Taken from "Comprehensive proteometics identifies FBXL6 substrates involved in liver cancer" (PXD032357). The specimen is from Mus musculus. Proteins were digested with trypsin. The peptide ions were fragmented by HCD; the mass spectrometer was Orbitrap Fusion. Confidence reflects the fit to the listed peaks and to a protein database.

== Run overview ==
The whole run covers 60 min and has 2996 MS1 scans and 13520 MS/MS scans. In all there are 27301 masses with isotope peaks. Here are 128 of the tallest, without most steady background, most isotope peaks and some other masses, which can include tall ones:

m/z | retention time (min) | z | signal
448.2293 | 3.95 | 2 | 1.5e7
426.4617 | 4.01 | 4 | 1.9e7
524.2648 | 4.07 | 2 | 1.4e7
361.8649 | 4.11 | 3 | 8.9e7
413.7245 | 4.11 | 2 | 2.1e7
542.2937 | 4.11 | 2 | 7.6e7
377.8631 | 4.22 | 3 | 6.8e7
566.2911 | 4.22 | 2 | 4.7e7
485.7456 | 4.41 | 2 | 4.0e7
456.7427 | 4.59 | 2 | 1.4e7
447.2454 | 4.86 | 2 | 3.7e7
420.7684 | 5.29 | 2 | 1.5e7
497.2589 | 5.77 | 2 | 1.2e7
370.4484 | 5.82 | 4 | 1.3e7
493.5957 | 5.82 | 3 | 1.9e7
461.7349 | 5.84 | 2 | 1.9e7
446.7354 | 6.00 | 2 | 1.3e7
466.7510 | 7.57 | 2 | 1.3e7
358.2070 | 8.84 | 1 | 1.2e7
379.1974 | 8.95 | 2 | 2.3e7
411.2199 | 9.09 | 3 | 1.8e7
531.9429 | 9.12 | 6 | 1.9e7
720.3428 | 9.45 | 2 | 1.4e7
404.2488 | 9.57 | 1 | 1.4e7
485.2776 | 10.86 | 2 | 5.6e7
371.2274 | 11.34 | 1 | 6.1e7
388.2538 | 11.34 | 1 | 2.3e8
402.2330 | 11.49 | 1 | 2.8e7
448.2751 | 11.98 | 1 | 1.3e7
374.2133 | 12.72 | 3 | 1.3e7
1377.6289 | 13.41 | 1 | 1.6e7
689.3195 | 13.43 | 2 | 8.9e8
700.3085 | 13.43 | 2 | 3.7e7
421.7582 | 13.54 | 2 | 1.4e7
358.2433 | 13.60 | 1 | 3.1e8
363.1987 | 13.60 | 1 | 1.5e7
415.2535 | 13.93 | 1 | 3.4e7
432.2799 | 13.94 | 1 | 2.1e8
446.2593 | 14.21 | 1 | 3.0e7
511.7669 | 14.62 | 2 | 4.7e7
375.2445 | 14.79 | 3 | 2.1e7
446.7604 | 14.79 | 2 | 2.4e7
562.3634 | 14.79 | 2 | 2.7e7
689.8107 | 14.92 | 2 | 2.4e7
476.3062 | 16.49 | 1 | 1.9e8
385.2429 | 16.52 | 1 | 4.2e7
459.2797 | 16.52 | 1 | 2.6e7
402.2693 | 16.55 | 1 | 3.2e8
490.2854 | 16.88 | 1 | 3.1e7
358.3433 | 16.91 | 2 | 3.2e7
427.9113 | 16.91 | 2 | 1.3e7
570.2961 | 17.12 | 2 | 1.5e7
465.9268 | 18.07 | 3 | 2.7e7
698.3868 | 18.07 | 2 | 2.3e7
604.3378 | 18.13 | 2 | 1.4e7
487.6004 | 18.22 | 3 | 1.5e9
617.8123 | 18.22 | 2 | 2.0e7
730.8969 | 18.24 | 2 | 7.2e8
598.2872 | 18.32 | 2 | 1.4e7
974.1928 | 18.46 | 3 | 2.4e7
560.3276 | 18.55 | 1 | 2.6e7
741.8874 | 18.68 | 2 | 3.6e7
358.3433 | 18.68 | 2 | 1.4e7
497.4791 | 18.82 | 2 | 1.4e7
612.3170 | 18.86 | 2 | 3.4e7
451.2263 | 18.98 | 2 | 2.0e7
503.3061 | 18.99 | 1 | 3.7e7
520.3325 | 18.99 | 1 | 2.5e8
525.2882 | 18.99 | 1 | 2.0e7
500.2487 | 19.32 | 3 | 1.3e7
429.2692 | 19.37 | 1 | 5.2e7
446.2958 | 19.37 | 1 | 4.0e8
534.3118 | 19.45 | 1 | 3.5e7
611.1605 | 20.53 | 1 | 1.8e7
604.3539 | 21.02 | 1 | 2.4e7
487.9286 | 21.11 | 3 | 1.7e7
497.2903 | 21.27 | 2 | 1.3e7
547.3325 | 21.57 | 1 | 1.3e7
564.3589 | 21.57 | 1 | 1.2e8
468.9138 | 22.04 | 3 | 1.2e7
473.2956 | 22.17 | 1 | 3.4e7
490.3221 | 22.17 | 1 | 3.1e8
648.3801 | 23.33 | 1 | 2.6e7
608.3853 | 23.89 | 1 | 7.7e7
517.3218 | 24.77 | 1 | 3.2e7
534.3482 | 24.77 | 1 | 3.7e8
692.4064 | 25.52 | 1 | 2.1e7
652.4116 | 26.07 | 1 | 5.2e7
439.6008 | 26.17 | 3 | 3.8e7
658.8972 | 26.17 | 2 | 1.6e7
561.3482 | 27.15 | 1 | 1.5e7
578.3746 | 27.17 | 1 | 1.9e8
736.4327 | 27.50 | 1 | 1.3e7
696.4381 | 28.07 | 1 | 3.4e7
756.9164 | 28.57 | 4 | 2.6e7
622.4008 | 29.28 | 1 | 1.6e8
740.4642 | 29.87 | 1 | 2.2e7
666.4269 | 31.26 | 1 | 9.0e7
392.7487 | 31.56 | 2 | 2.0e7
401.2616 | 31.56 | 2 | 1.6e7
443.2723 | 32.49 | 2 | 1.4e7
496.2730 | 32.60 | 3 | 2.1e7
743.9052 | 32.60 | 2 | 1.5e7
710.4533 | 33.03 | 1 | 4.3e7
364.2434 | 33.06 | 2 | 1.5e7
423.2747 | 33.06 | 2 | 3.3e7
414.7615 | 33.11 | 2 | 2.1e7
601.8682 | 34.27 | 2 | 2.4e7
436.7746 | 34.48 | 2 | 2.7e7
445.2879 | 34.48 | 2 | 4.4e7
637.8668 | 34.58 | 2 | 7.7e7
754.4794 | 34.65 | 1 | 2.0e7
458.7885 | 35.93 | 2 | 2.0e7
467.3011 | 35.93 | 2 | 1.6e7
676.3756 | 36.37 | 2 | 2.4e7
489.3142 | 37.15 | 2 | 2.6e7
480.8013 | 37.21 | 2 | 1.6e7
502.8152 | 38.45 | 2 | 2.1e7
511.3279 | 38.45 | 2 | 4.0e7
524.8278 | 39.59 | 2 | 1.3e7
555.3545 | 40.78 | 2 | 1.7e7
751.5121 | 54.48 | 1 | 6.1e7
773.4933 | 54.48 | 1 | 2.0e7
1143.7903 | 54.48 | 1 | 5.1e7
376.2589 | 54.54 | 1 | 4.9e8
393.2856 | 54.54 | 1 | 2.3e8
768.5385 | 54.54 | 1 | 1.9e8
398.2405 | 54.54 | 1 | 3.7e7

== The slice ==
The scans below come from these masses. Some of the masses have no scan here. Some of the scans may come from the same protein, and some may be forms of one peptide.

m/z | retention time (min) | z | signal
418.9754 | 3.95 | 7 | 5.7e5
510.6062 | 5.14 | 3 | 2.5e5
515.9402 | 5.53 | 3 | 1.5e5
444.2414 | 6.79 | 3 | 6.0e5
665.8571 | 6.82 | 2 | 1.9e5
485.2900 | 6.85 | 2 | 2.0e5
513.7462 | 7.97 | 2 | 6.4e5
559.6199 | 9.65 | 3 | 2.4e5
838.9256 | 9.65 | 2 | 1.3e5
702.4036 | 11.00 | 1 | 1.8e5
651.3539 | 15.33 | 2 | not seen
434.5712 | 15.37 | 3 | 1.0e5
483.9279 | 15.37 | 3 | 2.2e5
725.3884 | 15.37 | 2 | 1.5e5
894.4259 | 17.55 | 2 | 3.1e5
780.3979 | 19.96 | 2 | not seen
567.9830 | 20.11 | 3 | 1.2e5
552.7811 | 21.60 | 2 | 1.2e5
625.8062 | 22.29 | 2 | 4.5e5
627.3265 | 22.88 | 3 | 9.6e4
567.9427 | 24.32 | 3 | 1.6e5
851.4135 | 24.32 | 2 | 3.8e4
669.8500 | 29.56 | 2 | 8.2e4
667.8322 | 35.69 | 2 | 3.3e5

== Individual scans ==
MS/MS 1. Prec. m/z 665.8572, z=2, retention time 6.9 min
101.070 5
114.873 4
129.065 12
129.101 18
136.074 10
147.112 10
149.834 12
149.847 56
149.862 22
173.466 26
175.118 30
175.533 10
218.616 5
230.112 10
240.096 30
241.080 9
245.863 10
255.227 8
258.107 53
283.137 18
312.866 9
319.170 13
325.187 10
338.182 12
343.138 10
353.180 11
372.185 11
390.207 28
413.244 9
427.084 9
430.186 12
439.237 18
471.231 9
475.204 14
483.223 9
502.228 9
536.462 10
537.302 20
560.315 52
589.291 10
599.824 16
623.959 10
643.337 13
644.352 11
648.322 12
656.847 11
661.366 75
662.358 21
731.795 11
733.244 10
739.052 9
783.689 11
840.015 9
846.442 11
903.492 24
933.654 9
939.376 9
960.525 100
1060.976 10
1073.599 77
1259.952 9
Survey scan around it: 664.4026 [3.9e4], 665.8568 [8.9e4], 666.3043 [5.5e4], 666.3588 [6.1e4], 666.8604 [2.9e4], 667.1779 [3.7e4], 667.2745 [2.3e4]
Ranking:
- EQLGK[GG]TGIAGSR (prob. 0.99)
Identified fragments: y9 = 960.525; y10 = 1073.599; y7 = 661.366; b2 = 258.107; y6 = 560.315; y1 = 175.118; b2-H2O = 240.096; y4 = 390.207; y8 = 903.492; y10(2+) = 537.302; y3 = 319.170; y7-H2O = 643.337; internal AG = 129.065; p-H2O(2+) = 656.847; b3-H2O = 353.180; a2 = 230.112; b2-NH3 = 241.080; Q immonium = 101.070

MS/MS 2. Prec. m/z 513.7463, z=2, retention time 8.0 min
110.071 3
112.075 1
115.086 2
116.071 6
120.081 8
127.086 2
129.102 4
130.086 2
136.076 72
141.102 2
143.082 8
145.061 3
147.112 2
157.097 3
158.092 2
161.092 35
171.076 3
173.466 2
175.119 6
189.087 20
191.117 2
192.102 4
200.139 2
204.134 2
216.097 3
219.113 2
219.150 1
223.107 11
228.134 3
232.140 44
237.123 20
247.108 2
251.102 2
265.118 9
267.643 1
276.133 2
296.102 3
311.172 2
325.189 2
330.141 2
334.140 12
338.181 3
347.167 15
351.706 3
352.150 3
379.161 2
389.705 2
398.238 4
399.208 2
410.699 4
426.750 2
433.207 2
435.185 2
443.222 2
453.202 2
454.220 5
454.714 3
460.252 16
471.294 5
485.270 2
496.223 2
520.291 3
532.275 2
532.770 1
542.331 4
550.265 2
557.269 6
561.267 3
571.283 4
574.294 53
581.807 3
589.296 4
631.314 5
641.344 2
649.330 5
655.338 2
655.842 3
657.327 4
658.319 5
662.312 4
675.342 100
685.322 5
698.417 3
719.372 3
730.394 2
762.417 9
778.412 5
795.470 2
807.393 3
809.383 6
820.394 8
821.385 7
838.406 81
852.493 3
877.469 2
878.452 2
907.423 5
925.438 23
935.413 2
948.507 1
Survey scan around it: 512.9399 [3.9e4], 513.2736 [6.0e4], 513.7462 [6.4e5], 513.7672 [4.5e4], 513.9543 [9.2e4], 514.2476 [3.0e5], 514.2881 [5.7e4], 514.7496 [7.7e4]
Ranking:
- TSYTNLDGR (prob. 0.99)
Identified fragments: y6 = 675.342; y7 = 838.406; Y immonium = 136.076; y5 = 574.294; y2 = 232.140; a2 = 161.092; y8 = 925.438; internal YT-CO = 237.123; b2 = 189.087; y4 = 460.252; y3 = 347.167; b3-H2O = 334.140; internal SY-CO = 223.107; internal YT = 265.118; y7-H2O = 820.394; y7-NH3 = 821.385; y1 = 175.119; y5-NH3 = 557.269; y8-H2O = 907.423; y8-H2O(2+) = 454.220; y6-NH3 = 658.319; b6-H2O = 662.312; y6-H2O = 657.327; y7-H2O(2+) = 410.699; internal TN = 216.097; b2-H2O = 171.076; b3 = 352.150; y8-NH3(2+) = 454.714; internal NL = 228.134; y3-NH3 = 330.141; internal SY = 251.102; internal YTN = 379.161; y1-NH3 = 158.092; b4 = 453.202; y4-NH3 = 443.222; internal YT-H2O = 247.108; internal NL-CO = 200.139; b4-H2O = 435.185

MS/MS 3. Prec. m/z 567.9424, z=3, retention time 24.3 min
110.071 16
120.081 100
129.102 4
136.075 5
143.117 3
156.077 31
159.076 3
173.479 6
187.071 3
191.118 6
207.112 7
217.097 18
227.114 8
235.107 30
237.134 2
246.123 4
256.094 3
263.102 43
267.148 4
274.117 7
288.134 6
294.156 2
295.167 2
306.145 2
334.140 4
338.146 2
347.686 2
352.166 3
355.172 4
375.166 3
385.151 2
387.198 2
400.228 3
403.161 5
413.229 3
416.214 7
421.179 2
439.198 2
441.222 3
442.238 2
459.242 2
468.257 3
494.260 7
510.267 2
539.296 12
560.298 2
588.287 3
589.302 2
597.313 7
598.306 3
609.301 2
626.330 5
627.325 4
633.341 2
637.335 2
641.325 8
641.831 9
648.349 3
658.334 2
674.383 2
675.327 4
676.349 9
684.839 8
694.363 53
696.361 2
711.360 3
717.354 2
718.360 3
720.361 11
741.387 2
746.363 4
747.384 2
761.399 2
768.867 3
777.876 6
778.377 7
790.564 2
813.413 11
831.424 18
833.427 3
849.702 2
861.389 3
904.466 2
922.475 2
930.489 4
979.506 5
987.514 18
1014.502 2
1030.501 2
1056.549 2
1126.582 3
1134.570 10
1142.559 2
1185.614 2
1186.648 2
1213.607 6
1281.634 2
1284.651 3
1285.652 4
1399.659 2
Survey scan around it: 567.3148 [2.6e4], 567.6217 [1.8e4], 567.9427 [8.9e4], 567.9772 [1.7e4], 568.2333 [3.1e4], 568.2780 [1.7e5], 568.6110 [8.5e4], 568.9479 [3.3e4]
Ranking:
- FDASFFGVHPK[GG]QAH (prob. 0.99)
Identified fragments: F immonium = 120.081; y5 = 694.363; b2 = 263.102; y1 = 156.077; a2 = 235.107; y6 = 831.424; y8 = 987.514; H immonium = 110.071; internal PK[GG]QA = 539.296; y12(2+) = 720.361; y9 = 1134.570; y10(2+)+i = 641.831; y11(2+) = 684.839; y10(2+) = 641.325; y2 = 227.114; y6(2+) = 416.214; y4 = 597.313; y8(2+) = 494.260; y13(2+)+i = 778.377; y13(2+) = 777.876; b4-H2O = 403.161; y3 = 355.172; y7 = 930.489; b3 = 334.140; internal PK[GG]Q = 468.257; internal FGVH = 441.222; internal FFG = 352.166; y12-H2O(2+) = 711.360; internal DA = 187.071; internal AS = 159.076; y13-H2O(2+) = 768.867; internal GVH = 294.156; a3 = 306.145; internal SFFG = 439.198; y10 = 1281.634; y3-NH3 = 338.146; internal VH = 237.134; internal K[GG]QA = 442.238; y5(2+) = 347.686

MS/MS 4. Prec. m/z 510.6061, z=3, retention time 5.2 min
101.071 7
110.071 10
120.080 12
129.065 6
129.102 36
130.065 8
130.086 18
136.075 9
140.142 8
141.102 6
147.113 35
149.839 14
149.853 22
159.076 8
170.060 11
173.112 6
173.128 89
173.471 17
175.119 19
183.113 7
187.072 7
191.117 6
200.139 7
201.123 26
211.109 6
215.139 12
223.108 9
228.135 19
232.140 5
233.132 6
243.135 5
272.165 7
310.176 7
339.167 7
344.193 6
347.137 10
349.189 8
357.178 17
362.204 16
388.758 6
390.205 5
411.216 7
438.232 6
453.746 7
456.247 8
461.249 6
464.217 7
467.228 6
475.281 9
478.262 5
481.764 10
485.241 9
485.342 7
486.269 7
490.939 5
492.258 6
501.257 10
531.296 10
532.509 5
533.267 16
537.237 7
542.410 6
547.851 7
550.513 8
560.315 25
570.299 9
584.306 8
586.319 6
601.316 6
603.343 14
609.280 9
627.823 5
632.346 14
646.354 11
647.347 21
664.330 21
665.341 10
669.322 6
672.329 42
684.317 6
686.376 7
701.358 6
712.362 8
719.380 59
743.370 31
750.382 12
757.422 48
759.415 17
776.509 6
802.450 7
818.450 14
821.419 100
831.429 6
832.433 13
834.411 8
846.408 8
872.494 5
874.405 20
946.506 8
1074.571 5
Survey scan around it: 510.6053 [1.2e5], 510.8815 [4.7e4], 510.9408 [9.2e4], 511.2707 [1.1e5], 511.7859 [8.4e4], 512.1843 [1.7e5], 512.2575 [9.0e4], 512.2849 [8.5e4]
Ranking:
- VQEVQQVSTNK[GG]R (prob. 0.99)
Identified fragments: y5 = 719.380; b2 = 228.135; y1 = 175.119; b3 = 357.178; y6 = 818.450; y4 = 632.346; y3 = 531.296; y7 = 946.506; b6 = 712.362; b4 = 456.247; b5 = 584.306; a2 = 200.139; Q immonium = 101.071; b3-H2O = 339.167; b2-NH3 = 211.109; b4-H2O = 438.232; y8 = 1074.571

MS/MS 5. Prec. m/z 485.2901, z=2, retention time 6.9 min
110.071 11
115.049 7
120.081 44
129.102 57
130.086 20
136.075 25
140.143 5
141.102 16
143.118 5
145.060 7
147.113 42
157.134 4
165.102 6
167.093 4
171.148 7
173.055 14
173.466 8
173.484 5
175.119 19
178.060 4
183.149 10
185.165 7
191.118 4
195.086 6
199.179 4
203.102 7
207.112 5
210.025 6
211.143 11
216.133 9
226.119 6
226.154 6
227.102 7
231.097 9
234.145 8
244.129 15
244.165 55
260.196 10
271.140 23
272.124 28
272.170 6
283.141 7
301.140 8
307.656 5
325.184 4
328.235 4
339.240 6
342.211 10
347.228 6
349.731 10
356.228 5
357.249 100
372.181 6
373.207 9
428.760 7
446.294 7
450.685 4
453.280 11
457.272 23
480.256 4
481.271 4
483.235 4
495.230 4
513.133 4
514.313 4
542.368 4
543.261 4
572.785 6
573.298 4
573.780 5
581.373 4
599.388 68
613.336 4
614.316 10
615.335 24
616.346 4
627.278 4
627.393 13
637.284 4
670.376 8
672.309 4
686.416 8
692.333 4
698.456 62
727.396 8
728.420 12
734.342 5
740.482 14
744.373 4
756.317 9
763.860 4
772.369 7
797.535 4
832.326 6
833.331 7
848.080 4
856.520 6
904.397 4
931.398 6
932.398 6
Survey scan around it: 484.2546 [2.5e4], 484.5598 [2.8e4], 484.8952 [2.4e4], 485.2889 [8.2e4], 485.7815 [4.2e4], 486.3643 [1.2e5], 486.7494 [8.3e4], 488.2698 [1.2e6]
Ranking:
- DGVVK[GG]PLK (prob. 0.99)
Identified fragments: y3 = 357.249; y4 = 599.388; y5 = 698.456; y1-H2O = 129.102; y1 = 147.113; b3 = 272.124; y1-NH3 = 130.086; a3 = 244.129; b2 = 173.055; internal K[GG]PL = 453.280; y5(2+) = 349.731; y2 = 260.196; a2 = 145.060; y3-H2O = 339.240; y4-H2O = 581.373

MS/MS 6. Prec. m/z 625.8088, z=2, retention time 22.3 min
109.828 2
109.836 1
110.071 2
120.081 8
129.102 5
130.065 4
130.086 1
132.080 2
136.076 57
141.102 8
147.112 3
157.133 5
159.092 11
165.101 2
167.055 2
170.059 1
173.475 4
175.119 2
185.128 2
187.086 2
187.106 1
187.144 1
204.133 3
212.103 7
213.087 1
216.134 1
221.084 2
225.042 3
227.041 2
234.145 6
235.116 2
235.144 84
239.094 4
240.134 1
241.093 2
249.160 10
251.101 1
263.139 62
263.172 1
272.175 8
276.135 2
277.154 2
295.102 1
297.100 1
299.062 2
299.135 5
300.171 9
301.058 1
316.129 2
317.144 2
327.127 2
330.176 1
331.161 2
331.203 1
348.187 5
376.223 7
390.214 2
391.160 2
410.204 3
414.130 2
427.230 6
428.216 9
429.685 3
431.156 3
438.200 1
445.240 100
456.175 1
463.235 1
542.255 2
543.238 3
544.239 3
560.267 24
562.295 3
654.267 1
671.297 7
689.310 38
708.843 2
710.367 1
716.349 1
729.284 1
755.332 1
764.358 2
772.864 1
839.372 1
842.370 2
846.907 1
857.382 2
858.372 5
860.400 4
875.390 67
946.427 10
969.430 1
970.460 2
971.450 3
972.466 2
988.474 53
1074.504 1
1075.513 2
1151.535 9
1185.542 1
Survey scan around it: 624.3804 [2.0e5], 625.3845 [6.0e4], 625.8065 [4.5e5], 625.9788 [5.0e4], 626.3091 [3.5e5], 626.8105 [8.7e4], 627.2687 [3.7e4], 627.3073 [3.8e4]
Ranking:
- VYLWEDPNSK (prob. 0.99)
Identified fragments: y4 = 445.240; a2 = 235.144; y7 = 875.390; b2 = 263.139; Y immonium = 136.076; y8 = 988.474; y6 = 689.310; y5 = 560.267; W immonium = 159.092; internal YL-CO = 249.160; internal LW = 300.171; y4-NH3 = 428.216; y9 = 1151.535; internal LW-CO = 272.175; b3 = 376.223; y6-H2O = 671.297; internal PN = 212.103; y4-H2O = 427.230; y2 = 234.145; internal PNS = 299.135; y3 = 348.187; y1-H2O = 129.102; internal LWED = 544.239; internal WED = 431.156; y7-NH3(2+) = 429.685; y5-NH3 = 543.238; y1 = 147.112; y8-NH3 = 971.450; internal WE = 316.129; internal YL = 277.154; y8-H2O = 970.460; y5-H2O = 542.255; y7-H2O = 857.382; y3-NH3 = 331.161; internal DPN = 327.127; internal YLW = 463.235; y2-H2O = 216.134; y3-H2O = 330.176; internal EDPN = 456.175; y7(2+) = 438.200; y1-NH3 = 130.086; internal DP = 213.087

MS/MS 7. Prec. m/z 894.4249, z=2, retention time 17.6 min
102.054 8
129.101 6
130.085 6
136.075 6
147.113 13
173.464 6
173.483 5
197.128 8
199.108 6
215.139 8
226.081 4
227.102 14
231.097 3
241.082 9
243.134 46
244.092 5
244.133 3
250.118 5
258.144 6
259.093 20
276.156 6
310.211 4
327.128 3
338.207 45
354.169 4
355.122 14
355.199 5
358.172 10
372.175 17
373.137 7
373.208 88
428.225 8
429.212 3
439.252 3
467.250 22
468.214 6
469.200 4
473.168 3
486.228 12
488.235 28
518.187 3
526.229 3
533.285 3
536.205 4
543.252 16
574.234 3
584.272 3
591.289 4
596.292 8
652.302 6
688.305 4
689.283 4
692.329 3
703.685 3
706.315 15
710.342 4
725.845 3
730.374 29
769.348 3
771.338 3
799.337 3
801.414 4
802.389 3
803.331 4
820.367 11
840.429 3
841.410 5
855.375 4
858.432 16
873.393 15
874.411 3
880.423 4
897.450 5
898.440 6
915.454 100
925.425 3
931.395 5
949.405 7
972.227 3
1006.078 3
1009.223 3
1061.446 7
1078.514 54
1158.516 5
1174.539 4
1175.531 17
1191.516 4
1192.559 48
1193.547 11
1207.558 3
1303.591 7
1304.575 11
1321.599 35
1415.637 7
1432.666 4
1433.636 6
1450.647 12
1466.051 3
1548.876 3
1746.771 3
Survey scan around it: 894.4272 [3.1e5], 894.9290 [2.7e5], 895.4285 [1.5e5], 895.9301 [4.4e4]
Ranking:
- [Gln->pyro-Glu]-QILEENYGQK[GG]DPEK (prob. 0.99)
Identified fragments: y7 = 915.454; y3 = 373.208; y8 = 1078.514; y9 = 1192.559; internal LE = 243.134; b3 = 338.207; y10 = 1321.599; y5 = 730.374; y4 = 488.235; b4 = 467.250; internal EE = 259.093; y9-NH3 = 1175.531; internal LEE = 372.175; internal GQK[GG]D = 543.252; y6 = 858.432; b7 = 873.393; internal PE = 227.102; internal EEN-H2O = 355.122; y1 = 147.113; y11 = 1450.647; internal QK[GG]D = 486.228; y10-NH3 = 1304.575; internal K[GG]D = 358.172; internal EE-H2O = 241.082; b5 = 596.292; E immonium = 102.054; internal LE-CO = 215.139; a2 = 197.128; internal GQK[GG] = 428.225; internal EEN = 373.137; y10-H2O = 1303.591; b11 = 1415.637; y2 = 276.156; y2-H2O = 258.144; y10-H2O(2+) = 652.302; y1-H2O = 129.101; y1-NH3 = 130.085; Y immonium = 136.075; internal PE-CO = 199.108; y7-H2O = 897.450; y3-H2O = 355.199; y6-NH3 = 841.410; internal EN = 244.092; a3 = 310.211; internal LEE-H2O = 354.169; internal YGQK[GG] = 591.289; y9-H2O = 1174.539; internal EN-H2O = 226.081; b6 = 710.342; a4 = 439.252; b6-H2O = 692.329; internal EE-CO = 231.097; y6-H2O = 840.429; internal K[GG]DPE = 584.272

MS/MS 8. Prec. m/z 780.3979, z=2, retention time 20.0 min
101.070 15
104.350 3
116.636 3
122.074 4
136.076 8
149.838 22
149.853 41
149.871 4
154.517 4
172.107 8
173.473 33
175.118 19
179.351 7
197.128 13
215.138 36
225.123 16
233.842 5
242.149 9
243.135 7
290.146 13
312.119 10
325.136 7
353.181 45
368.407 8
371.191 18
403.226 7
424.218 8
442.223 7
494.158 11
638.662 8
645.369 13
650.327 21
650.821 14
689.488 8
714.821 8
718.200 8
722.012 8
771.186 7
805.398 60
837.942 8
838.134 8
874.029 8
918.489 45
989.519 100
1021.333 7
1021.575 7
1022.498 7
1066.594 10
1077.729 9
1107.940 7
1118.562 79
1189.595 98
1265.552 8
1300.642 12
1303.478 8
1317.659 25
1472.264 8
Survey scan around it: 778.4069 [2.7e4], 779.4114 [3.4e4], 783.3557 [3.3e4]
Ranking:
- ELQAEALC[Carbamidomethyl]K[GG]LDR (prob. 0.99)
Identified fragments: y7 = 989.519; y9 = 1189.595; y8 = 1118.562; y5 = 805.398; b3-H2O = 353.181; y6 = 918.489; a2 = 215.138; y10 = 1317.659; y10-H2O(2+) = 650.327; y1 = 175.118; b3 = 371.191; b2-H2O = 225.123; Q immonium = 101.070; y10-NH3(2+) = 650.821; y4 = 645.369; y2 = 290.146; y10-NH3 = 1300.642; internal LQ = 242.149; b4-H2O = 424.218; y3 = 403.226; b4 = 442.223; b2 = 243.135

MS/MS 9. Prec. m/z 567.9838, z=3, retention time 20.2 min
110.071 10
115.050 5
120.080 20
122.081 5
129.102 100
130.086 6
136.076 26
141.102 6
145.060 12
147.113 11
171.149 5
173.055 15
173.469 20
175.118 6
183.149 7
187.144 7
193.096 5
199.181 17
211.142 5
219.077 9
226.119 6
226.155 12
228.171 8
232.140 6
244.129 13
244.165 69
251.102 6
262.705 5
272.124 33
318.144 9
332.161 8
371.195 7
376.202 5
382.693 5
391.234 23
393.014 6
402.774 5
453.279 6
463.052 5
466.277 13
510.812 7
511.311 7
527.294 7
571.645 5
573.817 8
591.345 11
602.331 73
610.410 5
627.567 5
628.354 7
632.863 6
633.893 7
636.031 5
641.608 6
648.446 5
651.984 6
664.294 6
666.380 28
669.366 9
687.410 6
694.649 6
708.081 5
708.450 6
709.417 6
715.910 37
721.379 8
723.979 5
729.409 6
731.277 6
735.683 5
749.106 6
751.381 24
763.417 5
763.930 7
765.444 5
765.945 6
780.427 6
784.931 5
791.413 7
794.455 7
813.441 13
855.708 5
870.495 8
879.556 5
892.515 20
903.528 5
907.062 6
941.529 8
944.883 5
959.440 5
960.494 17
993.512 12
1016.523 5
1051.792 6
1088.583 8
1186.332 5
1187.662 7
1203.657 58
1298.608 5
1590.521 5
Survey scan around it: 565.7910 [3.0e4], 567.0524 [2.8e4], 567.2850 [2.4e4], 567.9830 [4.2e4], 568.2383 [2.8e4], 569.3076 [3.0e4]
Compared with scan 5, this peptide measures about 732.36 Da heavier. Recurring here: scan 5's b2, b3 and y1. Shifted by that mass, divided by the ion's charge: that scan's y5(2+) to 715.910 (y11(2+) here).
Ranking:
- DGVVKPLK[GG]C[Carbamidomethyl]TVFPK (prob. 0.99)
Identified fragments: y1-H2O = 129.102; y9(2+) = 602.331; y2 = 244.165; y9 = 1203.657; y11(2+) = 715.910; b3 = 272.124; y10(2+) = 666.380; y6 = 751.381; y3 = 391.234; F immonium = 120.080; b2 = 173.055; a3 = 244.129; a2 = 145.060; y2-H2O = 226.155; y7 = 993.512; y5 = 591.345; y1 = 147.113; internal VK = 228.171; y8-H2O = 1088.583; b12-NH3(2+) = 721.379; b4 = 371.195; internal PL-CO = 183.149; b7 = 709.417; y12(2+)+i = 765.945; y1-NH3 = 130.086; internal PLK[GG] = 453.279; internal PL = 211.142; y12(2+) = 765.444

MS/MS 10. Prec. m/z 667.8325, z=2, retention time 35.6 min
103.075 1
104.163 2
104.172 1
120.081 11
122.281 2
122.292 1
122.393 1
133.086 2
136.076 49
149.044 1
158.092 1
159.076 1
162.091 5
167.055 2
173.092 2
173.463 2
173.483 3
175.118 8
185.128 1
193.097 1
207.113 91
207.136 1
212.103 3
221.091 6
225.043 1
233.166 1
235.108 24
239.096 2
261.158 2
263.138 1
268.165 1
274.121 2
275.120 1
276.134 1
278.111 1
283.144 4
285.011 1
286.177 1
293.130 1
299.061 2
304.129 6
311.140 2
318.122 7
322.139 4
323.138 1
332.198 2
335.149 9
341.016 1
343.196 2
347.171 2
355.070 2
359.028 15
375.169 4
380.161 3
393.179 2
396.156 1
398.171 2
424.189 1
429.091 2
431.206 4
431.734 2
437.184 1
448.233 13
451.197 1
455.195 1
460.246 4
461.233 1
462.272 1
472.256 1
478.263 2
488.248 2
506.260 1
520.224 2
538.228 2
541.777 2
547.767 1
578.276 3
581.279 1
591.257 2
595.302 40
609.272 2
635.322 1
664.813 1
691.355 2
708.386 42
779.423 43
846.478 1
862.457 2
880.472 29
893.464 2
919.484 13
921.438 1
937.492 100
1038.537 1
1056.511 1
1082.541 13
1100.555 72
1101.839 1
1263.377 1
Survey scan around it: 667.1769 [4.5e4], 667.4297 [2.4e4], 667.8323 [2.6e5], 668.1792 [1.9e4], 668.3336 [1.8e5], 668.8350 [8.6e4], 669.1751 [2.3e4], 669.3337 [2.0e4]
Ranking:
- SFYGTALFLC[Carbamidomethyl]R (prob. 0.99)
Identified fragments: y8 = 937.492; a2 = 207.113; y9 = 1100.555; Y immonium = 136.076; y6 = 779.423; y5 = 708.386; y4 = 595.302; y7 = 880.472; b2 = 235.108; y8-H2O = 919.484; y9-H2O = 1082.541; y3 = 448.233; F immonium = 120.081; y2 = 335.149; y1 = 175.118; y2-NH3 = 318.122; internal YG = 221.091; internal YGT-H2O = 304.129; internal YGT = 322.139; y3-NH3 = 431.206; y8-H2O(2+) = 460.246; internal FY-CO = 283.144; y4-NH3 = 578.276; b3-H2O = 380.161; y7-H2O(2+) = 431.734; internal FY = 311.140; y7-H2O = 862.457; b6-H2O = 609.272; internal GTAL = 343.196; internal YGTA = 393.179; b3 = 398.171; y9-H2O(2+) = 541.777; internal ALF = 332.198; y5-NH3 = 691.355; b5-H2O = 538.228; internal TA = 173.092; internal LC[Carbamidomethyl] = 274.121; internal LF = 261.158; b4-H2O = 437.184; b4 = 455.195; internal YG-CO = 193.097; internal TAL-H2O = 268.165; internal TAL = 286.177; y1-NH3 = 158.092; internal GT = 159.076; internal AL = 185.128; internal LF-CO = 233.166

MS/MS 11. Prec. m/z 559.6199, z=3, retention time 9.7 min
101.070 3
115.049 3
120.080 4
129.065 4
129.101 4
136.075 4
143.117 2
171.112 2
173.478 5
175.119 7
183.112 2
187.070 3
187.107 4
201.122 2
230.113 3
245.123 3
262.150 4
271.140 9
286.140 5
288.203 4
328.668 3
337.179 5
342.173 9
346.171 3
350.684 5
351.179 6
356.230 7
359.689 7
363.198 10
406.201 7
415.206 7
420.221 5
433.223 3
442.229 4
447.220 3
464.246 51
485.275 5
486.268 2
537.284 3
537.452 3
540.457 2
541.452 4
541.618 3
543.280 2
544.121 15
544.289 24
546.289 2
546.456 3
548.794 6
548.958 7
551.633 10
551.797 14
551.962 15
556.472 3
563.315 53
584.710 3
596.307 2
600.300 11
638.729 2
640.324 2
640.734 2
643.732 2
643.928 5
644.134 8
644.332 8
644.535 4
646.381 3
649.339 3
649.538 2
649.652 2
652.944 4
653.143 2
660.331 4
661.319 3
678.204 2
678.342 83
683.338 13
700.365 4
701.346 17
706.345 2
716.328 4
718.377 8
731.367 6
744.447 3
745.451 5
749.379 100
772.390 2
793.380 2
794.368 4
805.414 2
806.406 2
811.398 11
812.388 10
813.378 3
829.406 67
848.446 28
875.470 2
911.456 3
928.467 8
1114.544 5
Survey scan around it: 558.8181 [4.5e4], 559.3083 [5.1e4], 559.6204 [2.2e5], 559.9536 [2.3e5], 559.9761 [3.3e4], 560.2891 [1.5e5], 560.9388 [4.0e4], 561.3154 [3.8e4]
Ranking:
- LK[GG]EDTQVADVTTSR (prob. 0.99)
Identified fragments: y7 = 749.379; y6 = 678.342; b6 = 829.406; y5 = 563.315; y4 = 464.246; y8 = 848.446; b5 = 701.346; b5-H2O = 683.338; b6-H2O = 811.398; b4 = 600.300; y3 = 363.198; b6-NH3 = 812.388; b5-H2O(2+) = 342.173; b7 = 928.467; b6(2+) = 415.206; b2 = 356.230; b6-H2O(2+) = 406.201; y1 = 175.119; b5(2+) = 351.179; y7-H2O = 731.367; internal VAD = 286.140; b3 = 485.275; b9 = 1114.544; y6-H2O = 660.331; y2 = 262.150; internal AD = 187.070; y12(2+) = 661.319; b7-NH3 = 911.456; y2-NH3 = 245.123; y4-NH3 = 447.220; Q immonium = 101.070; internal TQ = 230.113; y3-NH3 = 346.171; internal VT = 201.122; y5-NH3 = 546.289; internal VT-H2O = 183.112; internal VA-CO = 143.117; internal VA = 171.112

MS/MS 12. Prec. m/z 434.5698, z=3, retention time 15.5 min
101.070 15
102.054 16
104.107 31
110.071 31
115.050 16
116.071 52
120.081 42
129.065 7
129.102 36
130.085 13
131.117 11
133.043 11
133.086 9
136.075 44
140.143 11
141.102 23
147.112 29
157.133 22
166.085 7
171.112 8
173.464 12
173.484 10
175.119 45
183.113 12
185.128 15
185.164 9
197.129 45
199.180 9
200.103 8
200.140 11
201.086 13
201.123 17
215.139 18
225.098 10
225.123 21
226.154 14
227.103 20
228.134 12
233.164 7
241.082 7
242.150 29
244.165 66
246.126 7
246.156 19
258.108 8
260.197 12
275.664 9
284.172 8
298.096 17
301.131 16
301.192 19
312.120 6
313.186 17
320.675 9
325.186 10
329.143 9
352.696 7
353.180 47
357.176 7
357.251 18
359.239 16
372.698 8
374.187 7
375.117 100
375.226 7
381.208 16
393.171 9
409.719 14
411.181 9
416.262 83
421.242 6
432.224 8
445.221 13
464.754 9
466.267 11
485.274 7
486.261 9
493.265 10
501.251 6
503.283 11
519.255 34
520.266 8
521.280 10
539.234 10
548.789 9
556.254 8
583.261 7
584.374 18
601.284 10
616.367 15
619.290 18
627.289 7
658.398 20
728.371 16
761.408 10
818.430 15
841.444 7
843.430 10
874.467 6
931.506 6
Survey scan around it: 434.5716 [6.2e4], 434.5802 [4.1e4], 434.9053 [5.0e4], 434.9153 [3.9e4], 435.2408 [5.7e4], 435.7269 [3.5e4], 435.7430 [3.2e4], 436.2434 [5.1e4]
Ranking:
- ELQLC[Carbamidomethyl]K[GG]GLAR (prob. 0.99)
Identified fragments: y4 = 416.262; b3-H2O = 353.180; y1 = 175.119; internal GLA = 242.150; b2-H2O = 225.123; y5 = 658.398; y2 = 246.156; a2 = 215.139; a1 = 102.054; y3 = 359.239; y6 = 818.430; Q immonium = 101.070; y6(2+) = 409.719; C(cam) immonium = 133.043; b8-NH3(2+) = 520.266; y7 = 931.506

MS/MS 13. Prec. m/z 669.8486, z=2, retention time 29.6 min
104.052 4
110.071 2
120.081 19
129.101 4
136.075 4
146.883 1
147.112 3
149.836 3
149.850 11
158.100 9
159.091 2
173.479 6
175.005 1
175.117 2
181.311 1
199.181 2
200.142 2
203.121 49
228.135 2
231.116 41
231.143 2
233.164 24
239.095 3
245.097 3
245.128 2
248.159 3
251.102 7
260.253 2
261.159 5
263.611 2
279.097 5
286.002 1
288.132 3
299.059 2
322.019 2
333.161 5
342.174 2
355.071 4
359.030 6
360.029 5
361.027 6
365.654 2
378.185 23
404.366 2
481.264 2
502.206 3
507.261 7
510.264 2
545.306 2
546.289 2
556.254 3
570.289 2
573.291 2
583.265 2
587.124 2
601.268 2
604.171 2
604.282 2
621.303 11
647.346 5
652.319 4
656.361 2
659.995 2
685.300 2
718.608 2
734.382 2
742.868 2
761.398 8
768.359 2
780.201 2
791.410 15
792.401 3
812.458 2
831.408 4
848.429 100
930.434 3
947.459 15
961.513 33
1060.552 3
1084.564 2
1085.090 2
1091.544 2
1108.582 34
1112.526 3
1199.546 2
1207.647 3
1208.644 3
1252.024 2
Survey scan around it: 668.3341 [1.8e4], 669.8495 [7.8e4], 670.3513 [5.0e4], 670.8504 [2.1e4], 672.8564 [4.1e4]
Ranking:
- MVFIGGINC[Carbamidomethyl]VTK (prob. 0.99)
Identified fragments: y8 = 848.429; a2 = 203.121; b2 = 231.116; y10 = 1108.582; y9 = 961.513; internal FI-CO = 233.164; b3 = 378.185; F immonium = 120.081; y7 = 791.410; y5 = 621.303; y4 = 507.261; internal FI = 261.159; M immonium = 104.052; y8-NH3 = 831.408; y1-H2O = 129.101; y2 = 248.159; y11+i = 1208.644; y11 = 1207.647; y1 = 147.112; y6 = 734.382; y9(2+) = 481.264; y10-NH3(2+) = 546.289; b10 = 1091.544; internal IN = 228.135; y5-NH3 = 604.282

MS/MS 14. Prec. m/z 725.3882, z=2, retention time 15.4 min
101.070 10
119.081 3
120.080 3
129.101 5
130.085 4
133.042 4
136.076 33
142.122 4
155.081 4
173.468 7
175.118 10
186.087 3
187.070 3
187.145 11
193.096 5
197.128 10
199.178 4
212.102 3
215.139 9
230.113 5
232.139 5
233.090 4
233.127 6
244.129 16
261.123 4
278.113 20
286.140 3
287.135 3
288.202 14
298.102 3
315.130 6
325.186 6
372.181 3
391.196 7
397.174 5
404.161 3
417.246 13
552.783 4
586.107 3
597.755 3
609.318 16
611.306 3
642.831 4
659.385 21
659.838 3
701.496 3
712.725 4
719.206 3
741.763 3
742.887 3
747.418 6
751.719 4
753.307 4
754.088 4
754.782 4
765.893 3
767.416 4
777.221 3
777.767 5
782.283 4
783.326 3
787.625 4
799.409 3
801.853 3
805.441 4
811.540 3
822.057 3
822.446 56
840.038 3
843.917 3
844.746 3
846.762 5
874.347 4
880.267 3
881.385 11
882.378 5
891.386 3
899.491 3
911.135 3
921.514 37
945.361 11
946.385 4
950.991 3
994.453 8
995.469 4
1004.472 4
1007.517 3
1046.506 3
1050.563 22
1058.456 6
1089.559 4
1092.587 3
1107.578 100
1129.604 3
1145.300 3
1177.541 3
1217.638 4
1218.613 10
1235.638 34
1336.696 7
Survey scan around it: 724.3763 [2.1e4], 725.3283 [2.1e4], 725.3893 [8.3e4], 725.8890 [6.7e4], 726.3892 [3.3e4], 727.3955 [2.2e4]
Ranking:
- LTQGEVYK[GG]ELR (prob. 0.99)
Identified fragments: y8 = 1107.578; y5 = 822.446; y6 = 921.514; y9 = 1235.638; Y immonium = 136.076; y7 = 1050.563; y4 = 659.385; y9-H2O(2+) = 609.318; y2 = 288.202; y3 = 417.246; a2 = 187.145; y1 = 175.118; Q immonium = 101.070; y9-NH3 = 1218.613; b2-H2O = 197.128; b2 = 215.139; y10 = 1336.696; b3-H2O = 325.186; internal QGE = 315.130; internal TQ = 230.113; y9-H2O = 1217.638; y8-H2O = 1089.559; internal TQ-H2O = 212.102; internal QG = 186.087; internal GEV = 286.140; internal TQG = 287.135; y10-H2O(2+) = 659.838; b6-NH3 = 611.306; internal GE = 187.070

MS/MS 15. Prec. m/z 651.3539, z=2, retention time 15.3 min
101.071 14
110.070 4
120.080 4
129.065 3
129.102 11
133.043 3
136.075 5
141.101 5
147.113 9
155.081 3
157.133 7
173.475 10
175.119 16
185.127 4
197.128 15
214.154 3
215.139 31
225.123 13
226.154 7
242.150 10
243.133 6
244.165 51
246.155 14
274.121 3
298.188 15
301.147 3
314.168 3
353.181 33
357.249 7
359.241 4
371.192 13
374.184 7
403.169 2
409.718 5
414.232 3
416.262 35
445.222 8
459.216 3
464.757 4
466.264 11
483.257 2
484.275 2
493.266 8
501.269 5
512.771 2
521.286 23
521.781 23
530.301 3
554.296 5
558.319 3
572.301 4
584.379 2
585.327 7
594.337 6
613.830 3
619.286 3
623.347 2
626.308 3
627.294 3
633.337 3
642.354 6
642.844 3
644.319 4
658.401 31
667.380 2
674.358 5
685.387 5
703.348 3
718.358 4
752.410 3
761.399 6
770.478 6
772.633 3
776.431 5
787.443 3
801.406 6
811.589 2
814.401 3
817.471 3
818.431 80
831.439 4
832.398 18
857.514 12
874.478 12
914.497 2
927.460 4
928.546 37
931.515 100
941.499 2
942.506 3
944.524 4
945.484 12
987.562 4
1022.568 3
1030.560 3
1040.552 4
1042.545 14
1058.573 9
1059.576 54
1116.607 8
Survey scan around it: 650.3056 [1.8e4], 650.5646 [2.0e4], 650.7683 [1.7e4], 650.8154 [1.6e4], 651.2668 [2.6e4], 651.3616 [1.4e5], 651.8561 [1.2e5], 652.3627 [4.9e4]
Same neutral mass as scan 12, in a different charge state and at about the same time. The peaks in common include scan 12's y1, y2, y3, y4, y5, y6, y6(2+) and y7.
Ranking:
- ELQLC[Carbamidomethyl]K[GG]GLAR (prob. 0.99)
Identified fragments: y7 = 931.515; y6 = 818.431; y8 = 1059.576; y4 = 416.262; b3-H2O = 353.181; y5 = 658.401; a2 = 215.139; y8-NH3(2+) = 521.781; y1 = 175.119; Q immonium = 101.071; y2 = 246.155; y8-NH3 = 1042.545; b2-H2O = 225.123; b3 = 371.192; y7(2+) = 466.264; internal LQ = 242.150; internal LA-CO = 157.133; b2 = 243.133; p-H2O(2+) = 642.354; y6-NH3 = 801.406; y6(2+) = 409.718; internal LA = 185.127; y3 = 359.241; b5 = 644.319; p-NH3(2+) = 642.844; internal LC[Carbamidomethyl] = 274.121; internal LQ-CO = 214.154; C(cam) immonium = 133.043; b4 = 484.275; y7-NH3 = 914.497

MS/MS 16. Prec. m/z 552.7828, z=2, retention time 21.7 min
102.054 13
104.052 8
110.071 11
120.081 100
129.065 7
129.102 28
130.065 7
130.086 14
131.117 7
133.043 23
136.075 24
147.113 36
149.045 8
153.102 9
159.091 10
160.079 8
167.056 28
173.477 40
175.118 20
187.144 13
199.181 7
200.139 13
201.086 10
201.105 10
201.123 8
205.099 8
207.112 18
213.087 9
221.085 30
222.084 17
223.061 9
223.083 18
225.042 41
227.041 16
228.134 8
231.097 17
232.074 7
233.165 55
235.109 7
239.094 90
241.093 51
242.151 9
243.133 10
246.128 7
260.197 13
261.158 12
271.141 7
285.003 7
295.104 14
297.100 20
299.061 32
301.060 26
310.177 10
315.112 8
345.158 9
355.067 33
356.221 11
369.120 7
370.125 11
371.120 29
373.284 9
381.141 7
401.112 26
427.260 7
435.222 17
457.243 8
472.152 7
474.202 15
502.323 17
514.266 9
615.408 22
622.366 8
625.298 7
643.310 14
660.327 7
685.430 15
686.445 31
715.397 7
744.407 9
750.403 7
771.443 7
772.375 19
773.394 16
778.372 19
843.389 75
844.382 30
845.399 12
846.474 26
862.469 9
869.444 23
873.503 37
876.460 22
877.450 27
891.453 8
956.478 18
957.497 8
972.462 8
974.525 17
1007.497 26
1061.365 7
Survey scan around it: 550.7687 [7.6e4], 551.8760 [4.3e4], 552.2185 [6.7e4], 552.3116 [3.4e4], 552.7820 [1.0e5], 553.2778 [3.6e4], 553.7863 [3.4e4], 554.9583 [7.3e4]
Ranking:
- EEC[Carbamidomethyl]ALEIIK (prob. 0.90)
Identified fragments: y1 = 147.113; y6 = 686.445; y1-H2O = 129.102; y7 = 846.474; b3-H2O = 401.112; C(cam) immonium = 133.043; y5 = 615.408; a2 = 231.097; y4 = 502.323; y1-NH3 = 130.086; a1 = 102.054; y2 = 260.197; y3 = 373.284; b4-H2O = 472.152

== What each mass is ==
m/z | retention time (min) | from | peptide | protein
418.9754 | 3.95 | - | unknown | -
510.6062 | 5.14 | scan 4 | VQEVQQVSTNK[GG]R | Fasn
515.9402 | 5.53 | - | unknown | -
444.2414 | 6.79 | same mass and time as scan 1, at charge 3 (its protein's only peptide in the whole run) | EQLGK[GG]TGIAGSR | Sntb1 (rests on one peptide)
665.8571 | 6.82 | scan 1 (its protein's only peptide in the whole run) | EQLGK[GG]TGIAGSR | Sntb1 (rests on one peptide)
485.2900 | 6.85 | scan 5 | DGVVK[GG]PLK | Fasn
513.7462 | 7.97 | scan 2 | TSYTNLDGR | Urah
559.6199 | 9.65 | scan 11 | LK[GG]EDTQVADVTTSR | Fasn
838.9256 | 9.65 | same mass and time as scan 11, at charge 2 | LK[GG]EDTQVADVTTSR | Fasn
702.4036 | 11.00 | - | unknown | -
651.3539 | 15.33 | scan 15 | ELQLC[Carbamidomethyl]K[GG]GLAR | Fasn
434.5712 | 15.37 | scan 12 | ELQLC[Carbamidomethyl]K[GG]GLAR | Fasn
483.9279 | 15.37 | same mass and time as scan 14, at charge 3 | LTQGEVYK[GG]ELR | Fasn
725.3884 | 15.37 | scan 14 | LTQGEVYK[GG]ELR | Fasn
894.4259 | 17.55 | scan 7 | [Gln->pyro-Glu]-QILEENYGQK[GG]DPEK | Fdps
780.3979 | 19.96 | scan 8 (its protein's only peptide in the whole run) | ELQAEALC[Carbamidomethyl]K[GG]LDR | Bag1 (rests on one peptide)
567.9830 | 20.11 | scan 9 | DGVVKPLK[GG]C[Carbamidomethyl]TVFPK | Fasn
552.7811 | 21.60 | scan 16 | EEC[Carbamidomethyl]ALEIIK | Hsd11b1
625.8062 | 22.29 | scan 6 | VYLWEDPNSK | Fasn
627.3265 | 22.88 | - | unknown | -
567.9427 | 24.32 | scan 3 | FDASFFGVHPK[GG]QAH | Fasn
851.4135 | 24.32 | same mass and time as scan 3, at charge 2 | FDASFFGVHPK[GG]QAH | Fasn
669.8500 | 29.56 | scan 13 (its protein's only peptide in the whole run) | MVFIGGINC[Carbamidomethyl]VTK | Ugt1a2 (rests on one peptide)
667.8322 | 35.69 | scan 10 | SFYGTALFLC[Carbamidomethyl]R | Fasn

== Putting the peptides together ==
- Scans 3, 4, 5, 6, 9, 10, 11, 12, 14 and 15: 9 peptides of Fatty acid synthase (Fasn, P19096). These scans cover residues 60-73, 479-490, 958-967, 986-996, 1070-1083, 1138-1147, 1388-1398 and 1813-1826 of its 2504 residues.